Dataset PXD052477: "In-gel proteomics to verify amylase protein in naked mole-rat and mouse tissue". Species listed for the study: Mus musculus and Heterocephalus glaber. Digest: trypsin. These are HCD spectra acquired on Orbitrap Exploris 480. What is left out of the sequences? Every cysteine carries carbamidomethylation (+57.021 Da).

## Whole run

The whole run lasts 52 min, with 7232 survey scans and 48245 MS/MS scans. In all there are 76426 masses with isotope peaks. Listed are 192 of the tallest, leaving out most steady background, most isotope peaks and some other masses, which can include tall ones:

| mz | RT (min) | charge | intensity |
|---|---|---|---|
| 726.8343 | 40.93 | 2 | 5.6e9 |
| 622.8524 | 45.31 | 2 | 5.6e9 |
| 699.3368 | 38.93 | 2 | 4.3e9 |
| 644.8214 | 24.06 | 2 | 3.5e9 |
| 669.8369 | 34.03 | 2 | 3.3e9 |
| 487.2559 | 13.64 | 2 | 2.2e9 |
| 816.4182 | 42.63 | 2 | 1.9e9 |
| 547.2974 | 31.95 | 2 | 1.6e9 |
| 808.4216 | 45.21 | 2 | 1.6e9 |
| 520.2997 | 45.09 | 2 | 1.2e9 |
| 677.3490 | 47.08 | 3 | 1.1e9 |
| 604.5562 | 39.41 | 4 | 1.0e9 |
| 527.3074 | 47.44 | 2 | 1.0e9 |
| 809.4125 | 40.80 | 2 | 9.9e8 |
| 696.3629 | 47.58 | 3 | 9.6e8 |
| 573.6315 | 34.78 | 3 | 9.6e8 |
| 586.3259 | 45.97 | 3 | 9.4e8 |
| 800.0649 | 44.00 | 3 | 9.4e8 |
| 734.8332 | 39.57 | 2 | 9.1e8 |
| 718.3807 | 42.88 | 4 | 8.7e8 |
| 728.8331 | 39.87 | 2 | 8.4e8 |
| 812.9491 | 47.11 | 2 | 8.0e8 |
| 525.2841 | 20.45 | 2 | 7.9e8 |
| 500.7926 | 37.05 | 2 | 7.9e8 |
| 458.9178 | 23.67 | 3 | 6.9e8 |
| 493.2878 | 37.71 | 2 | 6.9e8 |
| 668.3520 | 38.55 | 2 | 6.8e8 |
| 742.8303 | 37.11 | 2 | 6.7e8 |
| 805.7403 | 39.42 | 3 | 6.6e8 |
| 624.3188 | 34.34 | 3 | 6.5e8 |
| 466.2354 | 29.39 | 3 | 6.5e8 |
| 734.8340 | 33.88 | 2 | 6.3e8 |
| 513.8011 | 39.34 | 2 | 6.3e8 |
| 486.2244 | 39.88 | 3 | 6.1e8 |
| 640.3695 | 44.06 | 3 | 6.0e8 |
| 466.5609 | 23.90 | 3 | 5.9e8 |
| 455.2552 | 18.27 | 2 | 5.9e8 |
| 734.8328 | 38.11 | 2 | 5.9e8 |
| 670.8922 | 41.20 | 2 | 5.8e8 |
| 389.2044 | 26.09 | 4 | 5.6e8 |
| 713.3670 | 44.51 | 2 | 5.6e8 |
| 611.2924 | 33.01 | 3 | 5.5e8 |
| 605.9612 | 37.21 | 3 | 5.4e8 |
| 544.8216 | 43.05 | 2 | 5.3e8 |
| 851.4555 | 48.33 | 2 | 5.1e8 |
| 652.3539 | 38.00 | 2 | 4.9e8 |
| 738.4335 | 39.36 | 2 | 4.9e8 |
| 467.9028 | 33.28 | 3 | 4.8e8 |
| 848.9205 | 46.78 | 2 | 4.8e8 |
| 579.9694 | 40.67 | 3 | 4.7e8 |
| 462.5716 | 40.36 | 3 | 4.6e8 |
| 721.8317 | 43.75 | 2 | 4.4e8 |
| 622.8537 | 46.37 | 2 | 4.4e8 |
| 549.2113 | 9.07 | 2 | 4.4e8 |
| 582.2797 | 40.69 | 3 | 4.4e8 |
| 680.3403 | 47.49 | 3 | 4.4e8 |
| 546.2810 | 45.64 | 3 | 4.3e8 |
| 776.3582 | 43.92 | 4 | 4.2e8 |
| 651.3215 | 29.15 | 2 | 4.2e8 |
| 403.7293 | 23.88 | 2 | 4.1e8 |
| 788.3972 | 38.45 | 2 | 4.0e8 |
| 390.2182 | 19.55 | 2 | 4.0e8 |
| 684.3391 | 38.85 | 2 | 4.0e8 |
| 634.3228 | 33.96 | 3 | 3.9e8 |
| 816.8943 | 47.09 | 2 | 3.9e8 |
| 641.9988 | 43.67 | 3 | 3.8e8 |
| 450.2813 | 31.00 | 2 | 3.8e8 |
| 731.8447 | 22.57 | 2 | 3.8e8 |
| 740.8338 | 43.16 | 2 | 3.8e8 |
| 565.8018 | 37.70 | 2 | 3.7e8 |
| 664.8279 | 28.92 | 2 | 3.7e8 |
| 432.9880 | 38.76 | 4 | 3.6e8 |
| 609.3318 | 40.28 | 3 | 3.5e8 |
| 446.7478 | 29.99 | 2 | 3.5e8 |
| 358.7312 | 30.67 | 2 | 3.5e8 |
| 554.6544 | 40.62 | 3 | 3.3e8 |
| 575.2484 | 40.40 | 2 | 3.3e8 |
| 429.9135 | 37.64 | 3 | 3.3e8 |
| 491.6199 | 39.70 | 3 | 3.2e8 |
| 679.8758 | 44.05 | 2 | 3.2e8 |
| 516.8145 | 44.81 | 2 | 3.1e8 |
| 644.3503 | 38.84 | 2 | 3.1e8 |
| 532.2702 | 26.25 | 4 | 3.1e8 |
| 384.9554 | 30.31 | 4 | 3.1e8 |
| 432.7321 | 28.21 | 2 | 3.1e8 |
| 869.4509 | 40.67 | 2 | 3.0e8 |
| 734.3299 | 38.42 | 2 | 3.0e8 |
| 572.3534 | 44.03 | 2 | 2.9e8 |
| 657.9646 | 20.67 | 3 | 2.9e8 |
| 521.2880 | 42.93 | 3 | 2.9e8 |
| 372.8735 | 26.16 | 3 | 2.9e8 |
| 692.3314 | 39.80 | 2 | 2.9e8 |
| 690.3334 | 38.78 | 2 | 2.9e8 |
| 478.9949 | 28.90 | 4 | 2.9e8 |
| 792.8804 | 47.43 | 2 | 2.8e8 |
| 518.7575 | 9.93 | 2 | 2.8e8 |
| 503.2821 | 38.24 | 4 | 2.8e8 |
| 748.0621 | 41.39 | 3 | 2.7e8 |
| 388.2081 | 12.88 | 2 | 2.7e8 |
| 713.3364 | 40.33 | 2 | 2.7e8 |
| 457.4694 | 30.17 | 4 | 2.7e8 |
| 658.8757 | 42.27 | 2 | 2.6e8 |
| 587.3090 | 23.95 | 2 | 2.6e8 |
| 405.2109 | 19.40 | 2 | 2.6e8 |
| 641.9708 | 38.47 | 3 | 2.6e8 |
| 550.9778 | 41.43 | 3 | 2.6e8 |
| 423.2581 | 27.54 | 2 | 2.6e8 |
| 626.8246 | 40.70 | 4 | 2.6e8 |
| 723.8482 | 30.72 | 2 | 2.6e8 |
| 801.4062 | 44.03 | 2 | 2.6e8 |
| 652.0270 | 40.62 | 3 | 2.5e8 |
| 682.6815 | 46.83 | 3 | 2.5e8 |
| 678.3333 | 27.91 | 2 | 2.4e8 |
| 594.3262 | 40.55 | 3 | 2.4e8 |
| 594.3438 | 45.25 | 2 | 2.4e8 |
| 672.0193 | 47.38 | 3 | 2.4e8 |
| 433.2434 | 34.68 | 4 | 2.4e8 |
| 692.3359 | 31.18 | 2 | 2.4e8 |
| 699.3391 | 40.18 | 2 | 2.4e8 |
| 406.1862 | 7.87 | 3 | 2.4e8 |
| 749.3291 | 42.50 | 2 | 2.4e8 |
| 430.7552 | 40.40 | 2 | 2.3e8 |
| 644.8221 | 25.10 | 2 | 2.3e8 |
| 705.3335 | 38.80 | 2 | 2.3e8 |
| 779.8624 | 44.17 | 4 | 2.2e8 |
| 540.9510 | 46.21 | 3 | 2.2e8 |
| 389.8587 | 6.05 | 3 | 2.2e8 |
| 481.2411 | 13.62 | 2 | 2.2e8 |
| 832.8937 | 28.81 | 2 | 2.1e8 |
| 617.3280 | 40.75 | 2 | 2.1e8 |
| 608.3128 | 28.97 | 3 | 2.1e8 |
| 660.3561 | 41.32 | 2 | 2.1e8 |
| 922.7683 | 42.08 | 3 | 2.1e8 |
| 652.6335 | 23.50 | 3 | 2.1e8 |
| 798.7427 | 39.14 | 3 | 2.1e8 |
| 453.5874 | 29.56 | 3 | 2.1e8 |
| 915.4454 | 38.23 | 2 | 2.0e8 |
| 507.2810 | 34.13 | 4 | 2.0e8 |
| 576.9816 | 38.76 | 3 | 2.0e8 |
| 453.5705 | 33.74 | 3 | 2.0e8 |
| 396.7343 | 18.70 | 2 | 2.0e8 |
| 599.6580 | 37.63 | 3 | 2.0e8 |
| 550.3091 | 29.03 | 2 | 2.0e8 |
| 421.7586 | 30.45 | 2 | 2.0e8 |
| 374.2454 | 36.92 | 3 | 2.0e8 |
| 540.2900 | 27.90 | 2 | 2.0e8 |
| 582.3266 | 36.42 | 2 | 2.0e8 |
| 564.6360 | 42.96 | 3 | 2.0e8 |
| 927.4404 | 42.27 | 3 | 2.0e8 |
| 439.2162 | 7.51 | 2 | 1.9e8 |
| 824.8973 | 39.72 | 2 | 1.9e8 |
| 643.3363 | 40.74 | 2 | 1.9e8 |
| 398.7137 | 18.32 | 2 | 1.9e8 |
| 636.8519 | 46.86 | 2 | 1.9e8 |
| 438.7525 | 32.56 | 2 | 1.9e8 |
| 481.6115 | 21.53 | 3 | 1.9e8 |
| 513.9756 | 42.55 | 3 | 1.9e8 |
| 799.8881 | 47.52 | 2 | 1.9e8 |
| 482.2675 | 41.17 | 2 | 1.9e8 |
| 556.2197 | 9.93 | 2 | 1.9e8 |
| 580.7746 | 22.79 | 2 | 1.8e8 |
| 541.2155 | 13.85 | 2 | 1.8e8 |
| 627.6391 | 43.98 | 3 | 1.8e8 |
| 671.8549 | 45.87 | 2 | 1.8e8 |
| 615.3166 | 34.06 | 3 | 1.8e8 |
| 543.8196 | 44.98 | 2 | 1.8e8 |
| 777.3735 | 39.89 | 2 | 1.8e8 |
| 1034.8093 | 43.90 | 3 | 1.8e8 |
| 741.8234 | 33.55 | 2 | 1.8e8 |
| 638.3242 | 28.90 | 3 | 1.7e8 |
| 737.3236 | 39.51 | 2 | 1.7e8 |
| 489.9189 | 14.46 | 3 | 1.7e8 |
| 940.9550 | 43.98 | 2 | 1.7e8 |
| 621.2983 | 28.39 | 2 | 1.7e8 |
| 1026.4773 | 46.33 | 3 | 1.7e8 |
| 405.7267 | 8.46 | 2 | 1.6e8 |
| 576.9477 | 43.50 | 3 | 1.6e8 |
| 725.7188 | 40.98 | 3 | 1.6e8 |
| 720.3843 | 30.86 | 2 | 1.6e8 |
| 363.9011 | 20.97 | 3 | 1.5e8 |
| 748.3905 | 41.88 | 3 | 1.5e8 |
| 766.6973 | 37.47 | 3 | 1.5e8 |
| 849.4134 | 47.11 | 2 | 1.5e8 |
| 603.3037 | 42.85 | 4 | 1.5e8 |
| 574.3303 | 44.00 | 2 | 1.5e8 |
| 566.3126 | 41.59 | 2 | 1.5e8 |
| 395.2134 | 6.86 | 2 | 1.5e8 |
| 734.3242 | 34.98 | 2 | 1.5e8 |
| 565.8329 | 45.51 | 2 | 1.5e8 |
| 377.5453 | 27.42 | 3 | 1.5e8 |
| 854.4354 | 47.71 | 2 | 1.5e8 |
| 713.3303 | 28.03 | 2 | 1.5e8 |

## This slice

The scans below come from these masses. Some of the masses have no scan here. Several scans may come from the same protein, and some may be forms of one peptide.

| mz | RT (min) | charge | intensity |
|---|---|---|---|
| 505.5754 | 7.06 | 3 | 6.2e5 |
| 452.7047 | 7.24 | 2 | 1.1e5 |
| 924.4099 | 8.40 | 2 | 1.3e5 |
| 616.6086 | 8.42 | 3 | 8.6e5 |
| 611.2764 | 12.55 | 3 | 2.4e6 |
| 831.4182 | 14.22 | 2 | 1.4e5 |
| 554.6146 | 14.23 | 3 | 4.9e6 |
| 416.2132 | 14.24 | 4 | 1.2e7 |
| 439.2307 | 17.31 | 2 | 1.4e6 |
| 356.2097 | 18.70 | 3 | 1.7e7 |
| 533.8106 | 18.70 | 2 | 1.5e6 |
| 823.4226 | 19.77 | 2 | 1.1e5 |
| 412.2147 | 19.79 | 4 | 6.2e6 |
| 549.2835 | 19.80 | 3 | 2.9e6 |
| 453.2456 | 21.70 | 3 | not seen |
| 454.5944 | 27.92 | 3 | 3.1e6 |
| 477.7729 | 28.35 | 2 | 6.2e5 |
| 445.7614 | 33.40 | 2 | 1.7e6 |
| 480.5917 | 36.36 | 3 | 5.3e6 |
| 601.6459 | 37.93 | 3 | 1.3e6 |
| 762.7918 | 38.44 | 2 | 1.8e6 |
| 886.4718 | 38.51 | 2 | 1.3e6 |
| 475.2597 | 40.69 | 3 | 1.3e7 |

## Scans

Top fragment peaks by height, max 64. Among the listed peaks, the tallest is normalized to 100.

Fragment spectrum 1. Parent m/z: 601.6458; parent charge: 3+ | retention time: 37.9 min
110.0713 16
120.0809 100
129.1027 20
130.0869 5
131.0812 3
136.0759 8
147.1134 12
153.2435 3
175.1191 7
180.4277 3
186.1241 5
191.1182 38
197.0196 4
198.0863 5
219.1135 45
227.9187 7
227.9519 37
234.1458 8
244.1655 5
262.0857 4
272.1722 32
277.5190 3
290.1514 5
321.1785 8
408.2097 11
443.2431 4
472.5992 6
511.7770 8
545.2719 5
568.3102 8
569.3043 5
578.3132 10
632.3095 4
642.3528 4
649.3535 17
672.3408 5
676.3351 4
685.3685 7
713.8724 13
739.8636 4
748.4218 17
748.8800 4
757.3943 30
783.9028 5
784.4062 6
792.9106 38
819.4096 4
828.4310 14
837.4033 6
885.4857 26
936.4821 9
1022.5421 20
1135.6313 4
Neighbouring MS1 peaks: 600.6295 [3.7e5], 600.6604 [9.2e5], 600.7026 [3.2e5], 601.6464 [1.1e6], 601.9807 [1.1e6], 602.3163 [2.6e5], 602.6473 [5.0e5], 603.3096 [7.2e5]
What it could be:
1. FAASGSFLHHVAGLSSSK: 99%
Source protein: Polymerase delta-interacting protein 3 (POLDIP3, A0A0P6K210, Heterocephalus glaber)
Peak labels: imm H = 110.07 | imm F = 120.08 | y1-H2O = 129.10 | y1-NH3 = 130.09 | y1 = 147.11 | a2 = 191.12 | b2 = 219.11 | y2 = 234.15 | b3 = 290.15 | y3 = 321.18 | y4 = 408.21 | y9(2+) = 443.24 | y10(2+) = 511.78 | y11(2+) = 568.31 | y6 = 578.31 | y7 = 649.35 | y13(2+) = 685.37 | y14(2+) = 713.87 | y8 = 748.42 | y15-NH3(2+) = 748.88 | y15(2+) = 757.39 | y16-H2O(2+) = 783.90 | y16-NH3(2+) = 784.41 | y16(2+) = 792.91 | y17(2+) = 828.43 | y9 = 885.49 | y10 = 1022.54 | y11 = 1135.63

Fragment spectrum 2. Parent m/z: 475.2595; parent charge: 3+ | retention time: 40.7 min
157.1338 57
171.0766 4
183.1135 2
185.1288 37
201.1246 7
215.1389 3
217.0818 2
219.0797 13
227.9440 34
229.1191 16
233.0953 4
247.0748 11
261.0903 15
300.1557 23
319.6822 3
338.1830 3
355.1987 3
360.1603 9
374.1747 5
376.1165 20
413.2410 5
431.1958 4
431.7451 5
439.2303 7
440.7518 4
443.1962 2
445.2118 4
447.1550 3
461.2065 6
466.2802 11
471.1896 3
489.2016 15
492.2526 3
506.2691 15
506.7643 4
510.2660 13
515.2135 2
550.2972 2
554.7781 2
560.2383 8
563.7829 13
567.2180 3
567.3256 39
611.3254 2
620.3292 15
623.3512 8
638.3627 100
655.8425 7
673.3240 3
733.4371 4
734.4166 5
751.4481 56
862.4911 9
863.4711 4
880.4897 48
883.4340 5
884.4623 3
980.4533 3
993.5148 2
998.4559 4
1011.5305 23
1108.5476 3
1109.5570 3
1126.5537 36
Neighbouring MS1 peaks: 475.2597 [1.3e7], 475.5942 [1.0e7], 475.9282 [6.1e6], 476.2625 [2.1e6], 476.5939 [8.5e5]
What it could be:
1. LALDMEIATYRK: 99%
Source protein: Glial fibrillary acidic protein (Gfap, A0AAX6PT32, Heterocephalus glaber) (or a close relative)
Peak labels: a2 = 157.13 | b2 = 185.13 | internal-LD-CO = 201.12 | internal-DM-CO = 219.08 | internal-LD = 229.12 | internal-ME-CO = 233.10 | internal-DM = 247.07 | internal-ME = 261.09 | internal-ALD = 300.16 | y5(2+) = 319.68 | internal-LDM = 360.16 | internal-MEI = 374.17 | internal-DME = 376.12 | b4 = 413.24 | internal-ALDM = 431.20 | y7-H2O(2+) = 431.75 | y7(2+) = 440.75 | internal-MEIA = 445.21 | y3 = 466.28 | internal-LDME = 489.20 | y8(2+) = 506.27 | y4-NH3 = 550.30 | y9-H2O(2+) = 554.78 | y9(2+) = 563.78 | y4 = 567.33 | y10-H2O(2+) = 611.33 | y10(2+) = 620.33 | y5 = 638.36 | y11(2+) = 655.84 | b6 = 673.32 | y6-H2O = 733.44 | y6-NH3 = 734.42 | y6 = 751.45 | y7-NH3 = 863.47 | y7 = 880.49 | y8-H2O = 993.51 | y8 = 1011.53 | y9-H2O = 1108.55 | y9-H2O iso1 = 1109.56 | y9 = 1126.55

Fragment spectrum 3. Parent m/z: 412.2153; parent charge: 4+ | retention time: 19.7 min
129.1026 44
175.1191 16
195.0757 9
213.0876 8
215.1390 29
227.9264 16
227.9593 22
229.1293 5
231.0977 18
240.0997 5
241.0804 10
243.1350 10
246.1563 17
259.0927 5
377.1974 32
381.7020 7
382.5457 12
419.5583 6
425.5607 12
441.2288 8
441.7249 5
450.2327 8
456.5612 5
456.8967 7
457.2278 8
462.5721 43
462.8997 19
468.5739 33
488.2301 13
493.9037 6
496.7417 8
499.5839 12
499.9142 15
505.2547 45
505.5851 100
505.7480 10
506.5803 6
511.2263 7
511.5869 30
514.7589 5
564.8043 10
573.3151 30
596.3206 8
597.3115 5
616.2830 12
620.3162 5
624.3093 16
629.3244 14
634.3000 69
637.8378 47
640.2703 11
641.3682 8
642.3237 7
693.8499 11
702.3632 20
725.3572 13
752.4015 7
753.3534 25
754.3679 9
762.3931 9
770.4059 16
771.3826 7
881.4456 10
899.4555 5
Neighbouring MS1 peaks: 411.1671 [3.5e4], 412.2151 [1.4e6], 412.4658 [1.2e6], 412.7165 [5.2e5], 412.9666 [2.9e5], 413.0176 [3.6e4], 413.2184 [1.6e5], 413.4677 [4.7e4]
What it could be:
1. LEEEGRGLKEQMAR: 99%
Source protein: Glial fibrillary acidic protein (Gfap, A0AAX6PT32, Heterocephalus glaber)
Peak labels: y1 = 175.12 | a2 = 215.14 | y2-NH3 = 229.13 | internal-EE-CO = 231.10 | internal-EE-H2O = 241.08 | b2 = 243.14 | y2 = 246.16 | internal-EE = 259.09 | y3 = 377.20 | y6(2+) = 381.70 | y10(3+) = 382.55 | y11(3+) = 425.56 | y12(3+) = 468.57 | y4-NH3 = 488.23 | y4 = 505.25 | y13(3+) = 511.59 | y10-NH3(2+) = 564.80 | y10(2+) = 573.32 | y5-H2O = 616.28 | y11-NH3(2+) = 629.32 | y5 = 634.30 | y11(2+) = 637.84 | y12-NH3(2+) = 693.85 | y12(2+) = 702.36 | b7-H2O = 753.35 | y6 = 762.39

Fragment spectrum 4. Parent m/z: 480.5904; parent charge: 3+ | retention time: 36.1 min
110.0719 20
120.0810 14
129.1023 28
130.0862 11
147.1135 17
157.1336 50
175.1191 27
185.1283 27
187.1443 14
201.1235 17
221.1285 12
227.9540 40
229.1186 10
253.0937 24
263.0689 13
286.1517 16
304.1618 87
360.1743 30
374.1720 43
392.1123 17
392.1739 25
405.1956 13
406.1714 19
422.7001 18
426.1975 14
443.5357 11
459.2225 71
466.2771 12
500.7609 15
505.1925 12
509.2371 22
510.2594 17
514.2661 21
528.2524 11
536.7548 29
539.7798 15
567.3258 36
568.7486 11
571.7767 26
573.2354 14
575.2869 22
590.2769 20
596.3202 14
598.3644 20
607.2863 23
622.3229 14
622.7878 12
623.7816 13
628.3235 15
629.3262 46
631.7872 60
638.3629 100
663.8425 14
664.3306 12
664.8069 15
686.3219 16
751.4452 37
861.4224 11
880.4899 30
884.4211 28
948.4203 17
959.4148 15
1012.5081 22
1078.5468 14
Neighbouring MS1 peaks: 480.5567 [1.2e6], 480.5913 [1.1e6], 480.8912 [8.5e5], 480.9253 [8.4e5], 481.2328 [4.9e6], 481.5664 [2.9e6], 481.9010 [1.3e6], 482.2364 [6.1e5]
Against scan 2, the neutral mass is about 15.99 Da heavier. The peaks in common include that scan's b2, y3, y4, y5, y6 and y7. Moved by the same mass, divided by the ion's charge: that scan's y8(2+) to 514.27, y9(2+) to 571.78, y10(2+) to 628.32, y11(2+) to 663.84.
What it could be:
1. LALDM(ox)EIATYRK: 99%
Source protein: Glial fibrillary acidic protein (Gfap, A0AAX6PT32, Heterocephalus glaber) (or a close relative)
Peak labels: y1-H2O = 129.10 | y1-NH3 = 130.09 | y1 = 147.11 | a2 = 157.13 | b2 = 185.13 | internal-DM(ox)E = 392.11 | y3 = 466.28 | y8(2+) = 514.27 | y9-CH4SO(2+) = 539.78 | y4 = 567.33 | y9(2+) = 571.78 | y10-CH4SO(2+) = 596.32 | y10(2+) = 628.32 | y5 = 638.36 | y11(2+) = 663.84 | y6 = 751.45 | y7 = 880.49 | y9-CH4SO = 1078.55

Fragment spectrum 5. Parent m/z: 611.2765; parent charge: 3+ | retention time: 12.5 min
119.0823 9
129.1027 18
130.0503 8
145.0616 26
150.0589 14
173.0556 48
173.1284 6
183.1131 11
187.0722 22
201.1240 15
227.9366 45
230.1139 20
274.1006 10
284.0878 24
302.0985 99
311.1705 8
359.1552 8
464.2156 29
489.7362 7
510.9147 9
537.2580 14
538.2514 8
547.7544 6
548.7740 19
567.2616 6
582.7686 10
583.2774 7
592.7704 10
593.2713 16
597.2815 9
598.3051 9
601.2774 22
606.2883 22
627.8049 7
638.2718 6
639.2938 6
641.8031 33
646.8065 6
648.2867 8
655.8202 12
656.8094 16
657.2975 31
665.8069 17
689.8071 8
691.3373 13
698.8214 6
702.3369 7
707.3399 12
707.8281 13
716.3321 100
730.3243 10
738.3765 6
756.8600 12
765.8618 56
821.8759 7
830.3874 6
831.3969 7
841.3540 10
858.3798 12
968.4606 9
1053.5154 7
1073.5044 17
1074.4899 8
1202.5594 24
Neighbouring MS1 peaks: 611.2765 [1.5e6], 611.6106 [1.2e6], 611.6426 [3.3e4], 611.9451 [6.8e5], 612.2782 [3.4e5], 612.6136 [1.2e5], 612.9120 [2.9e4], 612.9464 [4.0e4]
What it could be:
1. DGEVTQESKQEHKDAM: 99%
Source protein: Glial fibrillary acidic protein (Gfap, A0AAX6PT32, Heterocephalus glaber)
Peak labels: a2 = 145.06 | y1 = 150.06 | b2 = 173.06 | internal-VT-CO = 173.13 | internal-VT-H2O = 183.11 | internal-GE = 187.07 | internal-VT = 201.12 | internal-TQ = 230.11 | a3 = 274.10 | b3-H2O = 284.09 | b3 = 302.10 | internal-TQE = 359.16 | y4 = 464.22 | y13(3+) = 510.91 | y9(2+) = 537.26 | y10-H2O(2+) = 592.77 | y10-NH3(2+) = 593.27 | y5 = 601.28 | y11-H2O(2+) = 656.81 | y11-NH3(2+) = 657.30 | y11(2+) = 665.81 | y12(2+) = 716.33 | y6 = 730.32 | y13-H2O(2+) = 756.86 | y13(2+) = 765.86 | y14-NH3(2+) = 821.88 | y14(2+) = 830.39 | y7-NH3 = 841.35 | y7 = 858.38 | y8-H2O = 968.46 | y9 = 1073.50 | y10 = 1202.56

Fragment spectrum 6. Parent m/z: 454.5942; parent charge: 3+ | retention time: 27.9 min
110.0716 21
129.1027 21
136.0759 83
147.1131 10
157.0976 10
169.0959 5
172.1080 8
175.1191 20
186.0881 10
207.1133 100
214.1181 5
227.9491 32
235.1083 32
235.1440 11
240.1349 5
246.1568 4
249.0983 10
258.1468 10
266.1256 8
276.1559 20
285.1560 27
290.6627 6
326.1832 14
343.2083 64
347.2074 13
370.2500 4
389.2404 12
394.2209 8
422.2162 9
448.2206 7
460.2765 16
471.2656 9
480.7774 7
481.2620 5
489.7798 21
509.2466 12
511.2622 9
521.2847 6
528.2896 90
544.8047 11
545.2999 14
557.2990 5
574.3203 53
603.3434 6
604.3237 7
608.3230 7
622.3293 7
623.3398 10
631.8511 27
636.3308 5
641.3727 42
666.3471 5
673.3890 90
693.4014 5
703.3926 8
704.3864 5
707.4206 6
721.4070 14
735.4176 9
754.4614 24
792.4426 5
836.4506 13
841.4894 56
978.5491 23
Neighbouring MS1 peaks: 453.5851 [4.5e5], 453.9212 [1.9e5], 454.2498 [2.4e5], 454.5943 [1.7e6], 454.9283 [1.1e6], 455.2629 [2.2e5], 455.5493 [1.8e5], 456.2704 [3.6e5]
What it could be:
1. VGVQHSLLGQPAR: 99%
Source protein: Polymerase delta-interacting protein 3 (POLDIP3, A0A0P6K210, Heterocephalus glaber)
Peak labels: imm H = 110.07 | a2 = 129.10 | b2 = 157.10 | internal-PA = 169.10 | y3(2+) = 172.11 | y1 = 175.12 | internal-GQ = 186.09 | y2 = 246.16 | internal-QH = 266.13 | internal-GVQ = 285.16 | y3-NH3 = 326.18 | y3 = 343.21 | internal-GVQH = 422.22 | y4 = 471.27 | y9-H2O(2+) = 480.78 | y9-NH3(2+) = 481.26 | y9(2+) = 489.78 | y5-NH3 = 511.26 | b5 = 521.28 | y5 = 528.29 | y10-H2O(2+) = 544.80 | y10-NH3(2+) = 545.30 | y11(2+) = 603.34 | b6 = 608.32 | y12-NH3(2+) = 623.34 | y12(2+) = 631.85 | y6 = 641.37 | a7 = 693.40 | b7-H2O = 703.39 | b7 = 721.41 | y7 = 754.46 | y8 = 841.49 | y9 = 978.55

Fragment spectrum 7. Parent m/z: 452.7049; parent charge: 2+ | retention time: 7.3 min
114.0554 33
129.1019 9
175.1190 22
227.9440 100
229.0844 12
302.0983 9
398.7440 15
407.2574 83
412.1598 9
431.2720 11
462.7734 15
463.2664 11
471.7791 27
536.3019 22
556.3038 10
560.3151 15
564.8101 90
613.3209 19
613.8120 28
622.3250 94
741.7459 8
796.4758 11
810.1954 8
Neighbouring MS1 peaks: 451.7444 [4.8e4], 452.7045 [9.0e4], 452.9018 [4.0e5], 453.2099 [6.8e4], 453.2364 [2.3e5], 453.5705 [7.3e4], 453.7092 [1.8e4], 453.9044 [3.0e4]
What it could be: none found

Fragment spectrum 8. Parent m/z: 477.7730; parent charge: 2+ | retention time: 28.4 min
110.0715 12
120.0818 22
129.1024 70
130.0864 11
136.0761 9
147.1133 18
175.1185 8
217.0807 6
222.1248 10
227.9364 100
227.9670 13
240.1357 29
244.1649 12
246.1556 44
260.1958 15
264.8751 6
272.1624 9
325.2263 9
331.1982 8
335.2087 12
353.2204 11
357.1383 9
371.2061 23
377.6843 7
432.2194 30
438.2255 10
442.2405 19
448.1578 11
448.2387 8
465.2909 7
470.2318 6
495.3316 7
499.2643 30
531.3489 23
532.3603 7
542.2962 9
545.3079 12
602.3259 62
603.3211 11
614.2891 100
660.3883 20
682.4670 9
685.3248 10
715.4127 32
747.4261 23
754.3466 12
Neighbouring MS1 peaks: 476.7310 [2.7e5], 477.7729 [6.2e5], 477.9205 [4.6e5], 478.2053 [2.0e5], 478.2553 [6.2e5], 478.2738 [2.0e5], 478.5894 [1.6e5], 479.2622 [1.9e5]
What it could be:
1. (pyro)-QKIGLADAR: 99%
Source protein: Polymerase delta-interacting protein 3 (POLDIP3, A0A0P6K210, Heterocephalus glaber)
Peak labels: y1 = 175.12 | b2-H2O = 222.12 | b2 = 240.14 | y2 = 246.16 | a3 = 325.23 | b3-H2O = 335.21 | b3 = 353.22 | y4 = 432.22 | y5 = 545.31 | y6 = 602.33 | y7 = 715.41
Likely interfering peptide: RDVAGDASESALLK, charge 3, m/z 477.92; its peaks: y1 = 147.11 | y2 = 260.20 | b3 = 371.21 | b4 = 442.24 | b5 = 499.26 | y5 = 531.35 | b6 = 614.29 | b7 = 685.32 | y7 = 747.43

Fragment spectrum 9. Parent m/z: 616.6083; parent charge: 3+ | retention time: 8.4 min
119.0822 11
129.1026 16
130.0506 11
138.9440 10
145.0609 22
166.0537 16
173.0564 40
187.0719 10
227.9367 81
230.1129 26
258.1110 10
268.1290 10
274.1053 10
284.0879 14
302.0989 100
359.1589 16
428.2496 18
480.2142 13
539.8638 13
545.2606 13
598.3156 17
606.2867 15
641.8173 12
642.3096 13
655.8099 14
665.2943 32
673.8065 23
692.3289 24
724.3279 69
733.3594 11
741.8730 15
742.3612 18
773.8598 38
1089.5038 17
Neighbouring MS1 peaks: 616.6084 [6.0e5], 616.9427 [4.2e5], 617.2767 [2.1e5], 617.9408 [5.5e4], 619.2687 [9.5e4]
Relative to scan 5, the neutral mass is about 16.00 Da heavier. Shared peaks include that scan's b2 and b3. Moved by the same mass, divided by the ion's charge: that scan's y1 to 166.05, y4 to 480.21, y9 to 1089.50, y9(2+) to 545.26, y11(2+) to 673.81.
What it could be:
1. DGEVTQESKQEHKDAM(ox): 90%
Source protein: Glial fibrillary acidic protein (Gfap, A0AAX6PT32, Heterocephalus glaber)
Peak labels: a2 = 145.06 | y1 = 166.05 | b2 = 173.06 | internal-GE = 187.07 | internal-TQ = 230.11 | internal-QE = 258.11 | a3 = 274.11 | b3-H2O = 284.09 | b3 = 302.10 | internal-TQE = 359.16 | y4 = 480.21 | y9(2+) = 545.26 | y11-NH3(2+) = 665.29 | y11(2+) = 673.81 | y12-CH4SO(2+) = 692.33 | y12(2+) = 724.33 | y13(2+) = 773.86 | y9 = 1089.50

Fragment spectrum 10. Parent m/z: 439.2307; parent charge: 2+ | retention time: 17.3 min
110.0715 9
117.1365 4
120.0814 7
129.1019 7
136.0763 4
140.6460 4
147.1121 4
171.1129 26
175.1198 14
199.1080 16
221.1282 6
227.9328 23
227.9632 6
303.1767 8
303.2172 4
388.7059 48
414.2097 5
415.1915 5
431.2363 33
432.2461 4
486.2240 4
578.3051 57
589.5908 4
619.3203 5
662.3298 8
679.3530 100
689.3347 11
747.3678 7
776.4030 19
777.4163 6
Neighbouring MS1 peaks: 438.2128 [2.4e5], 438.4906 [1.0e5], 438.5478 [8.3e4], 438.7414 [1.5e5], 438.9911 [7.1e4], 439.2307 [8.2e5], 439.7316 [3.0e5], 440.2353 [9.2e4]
What it could be:
1. TPTFQQR: 99%
Source protein: Polymerase delta-interacting protein 3 (POLDIP3, A0A0P6K210, Heterocephalus glaber)
Peak labels: imm F = 120.08 | a2 = 171.11 | y1 = 175.12 | b2 = 199.11 | y2 = 303.18 | y6(2+) = 388.71 | y3-NH3 = 414.21 | y3 = 431.24 | y4 = 578.31 | y5-NH3 = 662.33 | y5 = 679.35 | y6 = 776.40

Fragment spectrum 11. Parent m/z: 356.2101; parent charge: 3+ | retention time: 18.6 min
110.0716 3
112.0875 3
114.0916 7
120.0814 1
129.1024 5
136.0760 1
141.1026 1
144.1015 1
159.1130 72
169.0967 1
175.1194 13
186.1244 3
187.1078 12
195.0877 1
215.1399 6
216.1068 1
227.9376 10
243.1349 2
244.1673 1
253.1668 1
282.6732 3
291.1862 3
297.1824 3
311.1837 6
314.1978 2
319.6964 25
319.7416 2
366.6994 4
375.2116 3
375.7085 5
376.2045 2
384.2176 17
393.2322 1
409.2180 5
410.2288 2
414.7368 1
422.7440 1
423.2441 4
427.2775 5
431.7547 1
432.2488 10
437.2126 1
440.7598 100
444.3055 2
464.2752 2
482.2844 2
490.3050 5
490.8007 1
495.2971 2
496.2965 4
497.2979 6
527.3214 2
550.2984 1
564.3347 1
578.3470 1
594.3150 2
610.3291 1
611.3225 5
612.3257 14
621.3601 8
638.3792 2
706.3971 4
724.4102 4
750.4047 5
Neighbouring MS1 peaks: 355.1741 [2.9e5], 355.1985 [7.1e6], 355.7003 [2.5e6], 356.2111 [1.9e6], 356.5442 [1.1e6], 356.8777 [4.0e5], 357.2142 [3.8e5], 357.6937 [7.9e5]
What it could be:
1. SVLEGHLRR: 99%
Source protein: Glial fibrillary acidic protein (Gfap, A0AAX6PT32, Heterocephalus glaber)
Peak labels: imm H = 110.07 | imm R-NH3 = 112.09 | a2 = 159.11 | b2-H2O = 169.10 | y1 = 175.12 | b2 = 187.11 | internal-GH = 195.09 | internal-LE-CO = 215.14 | internal-LE = 243.13 | y4-NH3(2+) = 282.67 | y4(2+) = 291.19 | y5-NH3(2+) = 311.18 | y2-NH3 = 314.20 | y5(2+) = 319.70 | y6-H2O(2+) = 375.21 | y6-NH3(2+) = 375.71 | y6(2+) = 384.22 | y3-NH3 = 427.28 | y7-H2O(2+) = 431.75 | y7-NH3(2+) = 432.25 | internal-LEGH = 437.21 | y7(2+) = 440.76 | y3 = 444.31 | internal-GHLR = 464.28 | y4-NH3 = 564.33 | y5-NH3 = 621.36 | y5 = 638.38 | y6-NH3 = 750.40

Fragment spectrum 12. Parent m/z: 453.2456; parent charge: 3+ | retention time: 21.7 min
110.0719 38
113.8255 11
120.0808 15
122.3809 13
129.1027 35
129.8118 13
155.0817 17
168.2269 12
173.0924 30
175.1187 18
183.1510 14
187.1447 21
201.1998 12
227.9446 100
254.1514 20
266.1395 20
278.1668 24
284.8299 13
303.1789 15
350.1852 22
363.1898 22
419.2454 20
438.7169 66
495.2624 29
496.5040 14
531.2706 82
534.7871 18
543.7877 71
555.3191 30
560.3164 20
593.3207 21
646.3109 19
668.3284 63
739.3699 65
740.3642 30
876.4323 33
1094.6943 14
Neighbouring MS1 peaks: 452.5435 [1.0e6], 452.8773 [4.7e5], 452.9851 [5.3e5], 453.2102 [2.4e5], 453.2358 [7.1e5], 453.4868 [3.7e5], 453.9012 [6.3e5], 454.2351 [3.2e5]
What it could be:
1. ATVPLHAHPAGMR: 99%
Source protein: Polymerase delta-interacting protein 3 (POLDIP3, A0A0P6K210, Heterocephalus glaber)
Peak labels: imm H = 110.07 | b2-H2O = 155.08 | b2 = 173.09 | y1 = 175.12 | b3-H2O = 254.15 | y5(2+) = 266.14 | y8(2+) = 438.72 | y9(2+) = 495.26 | y5 = 531.27 | y10(2+) = 543.79 | y11(2+) = 593.32 | y6 = 668.33 | y7 = 739.37 | y8 = 876.43

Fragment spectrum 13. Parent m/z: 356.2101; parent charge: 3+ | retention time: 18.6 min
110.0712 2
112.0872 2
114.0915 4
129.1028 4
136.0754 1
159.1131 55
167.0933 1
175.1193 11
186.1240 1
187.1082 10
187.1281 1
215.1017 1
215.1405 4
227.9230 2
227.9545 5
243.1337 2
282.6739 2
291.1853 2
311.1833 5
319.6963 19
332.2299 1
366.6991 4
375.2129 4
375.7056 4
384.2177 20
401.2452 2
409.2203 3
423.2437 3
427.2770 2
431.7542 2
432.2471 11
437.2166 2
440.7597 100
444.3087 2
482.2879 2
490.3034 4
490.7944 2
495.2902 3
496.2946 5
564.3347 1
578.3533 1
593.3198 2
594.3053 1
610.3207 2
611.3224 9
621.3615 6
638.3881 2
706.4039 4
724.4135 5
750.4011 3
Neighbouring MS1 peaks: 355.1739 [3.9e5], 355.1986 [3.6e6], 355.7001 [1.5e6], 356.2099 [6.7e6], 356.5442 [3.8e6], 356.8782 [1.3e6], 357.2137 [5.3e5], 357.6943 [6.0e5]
The same precursor as scan 11 and at about the same time. The peaks in common include that scan's b2, y1, y3, y4(2+), y5, y5(2+), y6(2+) and y7(2+).
What it could be:
1. SVLEGHLRR: 99%
Source protein: Glial fibrillary acidic protein (Gfap, A0AAX6PT32, Heterocephalus glaber)
Peak labels: imm H = 110.07 | imm R-NH3 = 112.09 | a2 = 159.11 | y1 = 175.12 | b2 = 187.11 | internal-LE-CO = 215.14 | internal-LE = 243.13 | y4-NH3(2+) = 282.67 | y4(2+) = 291.19 | y5-NH3(2+) = 311.18 | y5(2+) = 319.70 | y6-H2O(2+) = 375.21 | y6-NH3(2+) = 375.71 | y6(2+) = 384.22 | y3-NH3 = 427.28 | y7-H2O(2+) = 431.75 | y7-NH3(2+) = 432.25 | internal-LEGH = 437.22 | y7(2+) = 440.76 | y3 = 444.31 | y4-NH3 = 564.33 | y5-NH3 = 621.36 | y5 = 638.39 | y6-NH3 = 750.40

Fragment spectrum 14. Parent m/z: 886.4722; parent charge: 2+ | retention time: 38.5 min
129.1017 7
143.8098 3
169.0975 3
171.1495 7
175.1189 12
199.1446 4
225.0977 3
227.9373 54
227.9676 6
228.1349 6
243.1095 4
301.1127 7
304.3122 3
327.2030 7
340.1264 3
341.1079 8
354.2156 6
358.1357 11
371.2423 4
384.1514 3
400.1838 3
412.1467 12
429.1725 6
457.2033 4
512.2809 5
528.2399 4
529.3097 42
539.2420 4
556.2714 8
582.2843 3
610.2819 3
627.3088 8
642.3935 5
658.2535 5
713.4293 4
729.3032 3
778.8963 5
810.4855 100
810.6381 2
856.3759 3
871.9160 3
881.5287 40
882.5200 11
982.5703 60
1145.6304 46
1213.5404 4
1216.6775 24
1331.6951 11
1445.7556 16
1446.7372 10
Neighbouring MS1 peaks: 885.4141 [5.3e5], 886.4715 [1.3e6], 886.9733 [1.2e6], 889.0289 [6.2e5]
What it could be:
1. VVQNDAYTAPALPASVR: 99%
Source protein: Polymerase delta-interacting protein 3 (POLDIP3, A0A0P6K210, Heterocephalus glaber)
Peak labels: internal-AP = 169.10 | a2 = 171.15 | y1 = 175.12 | b2 = 199.14 | internal-VQ = 228.13 | internal-QN = 243.11 | internal-NDA = 301.11 | b3 = 327.20 | internal-QND = 358.14 | internal-QNDA = 429.17 | internal-VQND = 457.20 | y5-NH3 = 512.28 | y5 = 529.31 | b5-NH3 = 539.24 | b5 = 556.27 | b6-NH3 = 610.28 | b6 = 627.31 | y6 = 642.39 | y7 = 713.43 | y15-NH3(2+) = 778.90 | y8 = 810.49 | y9 = 881.53 | y10 = 982.57 | y11 = 1145.63 | y12 = 1216.68 | y13 = 1331.70

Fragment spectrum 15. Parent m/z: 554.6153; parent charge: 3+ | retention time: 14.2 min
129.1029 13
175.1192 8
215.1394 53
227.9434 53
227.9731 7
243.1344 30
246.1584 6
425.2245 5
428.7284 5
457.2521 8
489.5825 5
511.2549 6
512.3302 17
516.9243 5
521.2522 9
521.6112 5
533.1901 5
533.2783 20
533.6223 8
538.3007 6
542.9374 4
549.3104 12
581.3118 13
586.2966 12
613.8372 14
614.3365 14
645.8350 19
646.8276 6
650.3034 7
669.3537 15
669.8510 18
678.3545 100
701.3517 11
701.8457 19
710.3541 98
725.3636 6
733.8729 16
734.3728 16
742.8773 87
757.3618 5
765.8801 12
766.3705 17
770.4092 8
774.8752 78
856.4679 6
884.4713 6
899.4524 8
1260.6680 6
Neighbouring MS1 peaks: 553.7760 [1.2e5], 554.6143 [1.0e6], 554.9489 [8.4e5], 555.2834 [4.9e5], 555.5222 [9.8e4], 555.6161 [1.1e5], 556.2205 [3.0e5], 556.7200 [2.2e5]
Compared with scan 3, this peptide measures about 15.99 Da heavier. Shared peaks include that scan's b2, y1 and y2. Shifted by that mass, divided by the ion's charge: that scan's y4 to 521.25, y5 to 650.30, y10(2+) to 581.31, y11(2+) to 645.84, y12(2+) to 710.35.
What it could be:
1. LEEEGRGLKEQM(ox)AR: 99%
Source protein: Glial fibrillary acidic protein (Gfap, A0AAX6PT32, Heterocephalus glaber)
Peak labels: y1 = 175.12 | a2 = 215.14 | b2 = 243.13 | y2 = 246.16 | y4-CH4SO = 457.25 | y13(3+) = 516.92 | y4 = 521.25 | prec-CH4SO(3+) = 533.28 | y10-CH4SO(2+) = 549.31 | y10(2+) = 581.31 | y5-CH4SO = 586.30 | y11-CH4SO(2+) = 613.84 | y11-CH4SO(2+) iso1 = 614.34 | y11(2+) = 645.84 | y5 = 650.30 | y12-CH4SO(2+) = 678.35 | y12-H2O(2+) = 701.35 | y12-NH3(2+) = 701.85 | y12(2+) = 710.35 | y13-CH4SO(2+) = 742.88 | y13-H2O(2+) = 765.88 | y13-NH3(2+) = 766.37 | y13(2+) = 774.88

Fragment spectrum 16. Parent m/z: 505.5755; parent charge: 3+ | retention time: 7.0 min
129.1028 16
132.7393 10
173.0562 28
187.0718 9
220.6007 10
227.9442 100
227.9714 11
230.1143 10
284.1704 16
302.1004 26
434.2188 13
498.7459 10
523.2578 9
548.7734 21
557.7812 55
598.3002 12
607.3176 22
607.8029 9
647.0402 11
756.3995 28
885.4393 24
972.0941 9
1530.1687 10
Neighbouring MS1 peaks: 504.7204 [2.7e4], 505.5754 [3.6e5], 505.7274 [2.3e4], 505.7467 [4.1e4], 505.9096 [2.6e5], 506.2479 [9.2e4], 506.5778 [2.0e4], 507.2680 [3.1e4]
Against scan 5, the neutral mass is about 317.10 Da lighter. Shared peaks include scan 5's b2 and b3. Shifted by that mass, divided by the ion's charge: scan 5's y5 to 284.17 (y2 here), y9 to 756.40 (y6 here), y10 to 885.44 (y7 here), y12(2+) to 557.78 (y9(2+) here), y13(2+) to 607.32 (y10(2+) here).
What it could be:
1. DGEVTQESKQEHK: 99%
Source protein: Glial fibrillary acidic protein (Gfap, A0AAX6PT32, Heterocephalus glaber)
Peak labels: y1-H2O = 129.10 | b2 = 173.06 | internal-GE = 187.07 | internal-TQ = 230.11 | y2 = 284.17 | b3 = 302.10 | y7-H2O(2+) = 434.22 | y8-NH3(2+) = 498.75 | y4-H2O = 523.26 | y9-H2O(2+) = 548.77 | y9(2+) = 557.78 | y10-H2O(2+) = 598.30 | y10(2+) = 607.32 | y6 = 756.40 | y7 = 885.44

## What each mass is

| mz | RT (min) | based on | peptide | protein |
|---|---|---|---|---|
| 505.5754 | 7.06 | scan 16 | DGEVTQESKQEHK | Gfap |
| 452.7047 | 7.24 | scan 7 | unknown | - |
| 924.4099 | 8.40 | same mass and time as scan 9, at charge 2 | DGEVTQESKQEHKDAM(ox) | Gfap |
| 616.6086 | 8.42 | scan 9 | DGEVTQESKQEHKDAM(ox) | Gfap |
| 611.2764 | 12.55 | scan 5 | DGEVTQESKQEHKDAM | Gfap |
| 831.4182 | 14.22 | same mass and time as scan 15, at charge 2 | LEEEGRGLKEQM(ox)AR | Gfap |
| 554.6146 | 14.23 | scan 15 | LEEEGRGLKEQM(ox)AR | Gfap |
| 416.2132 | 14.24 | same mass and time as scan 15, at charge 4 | LEEEGRGLKEQM(ox)AR | Gfap |
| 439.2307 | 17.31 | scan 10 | TPTFQQR | POLDIP3 |
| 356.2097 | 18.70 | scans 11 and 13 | SVLEGHLRR | Gfap |
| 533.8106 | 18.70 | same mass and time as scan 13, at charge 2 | SVLEGHLRR | Gfap |
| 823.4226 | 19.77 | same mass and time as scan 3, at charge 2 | LEEEGRGLKEQMAR | Gfap |
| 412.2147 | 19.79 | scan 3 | LEEEGRGLKEQMAR | Gfap |
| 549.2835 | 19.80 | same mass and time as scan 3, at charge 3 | LEEEGRGLKEQMAR | Gfap |
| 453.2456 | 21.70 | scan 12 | ATVPLHAHPAGMR | POLDIP3 |
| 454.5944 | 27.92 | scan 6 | VGVQHSLLGQPAR | POLDIP3 |
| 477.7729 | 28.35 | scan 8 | (pyro)-QKIGLADAR | POLDIP3 |
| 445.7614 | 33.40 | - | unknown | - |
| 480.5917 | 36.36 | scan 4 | LALDM(ox)EIATYRK | Gfap (or a close relative) |
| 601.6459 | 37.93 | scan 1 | FAASGSFLHHVAGLSSSK | POLDIP3 |
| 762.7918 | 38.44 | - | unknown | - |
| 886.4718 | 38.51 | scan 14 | VVQNDAYTAPALPASVR | POLDIP3 |
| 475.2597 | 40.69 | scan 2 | LALDMEIATYRK | Gfap (or a close relative) |

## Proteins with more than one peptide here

- Scans 1, 6, 8, 10, 12 and 14: 6 peptides of Polymerase delta-interacting protein 3 (POLDIP3, A0A0P6K210, Heterocephalus glaber). These scans cover residues 34-53, 58-66, 156-168, 201-218 and 230-246 of its 421 residues.
- Scans 2, 3, 4, 5, 9, 11, 13, 15 and 16: 5 peptides of Glial fibrillary acidic protein (Gfap, A0AAX6PT32, Heterocephalus glaber). These scans cover residues 331-344, 357-368, 398-406 and 417-432 of its 432 residues. 1 of the peptides could also come from a close relative.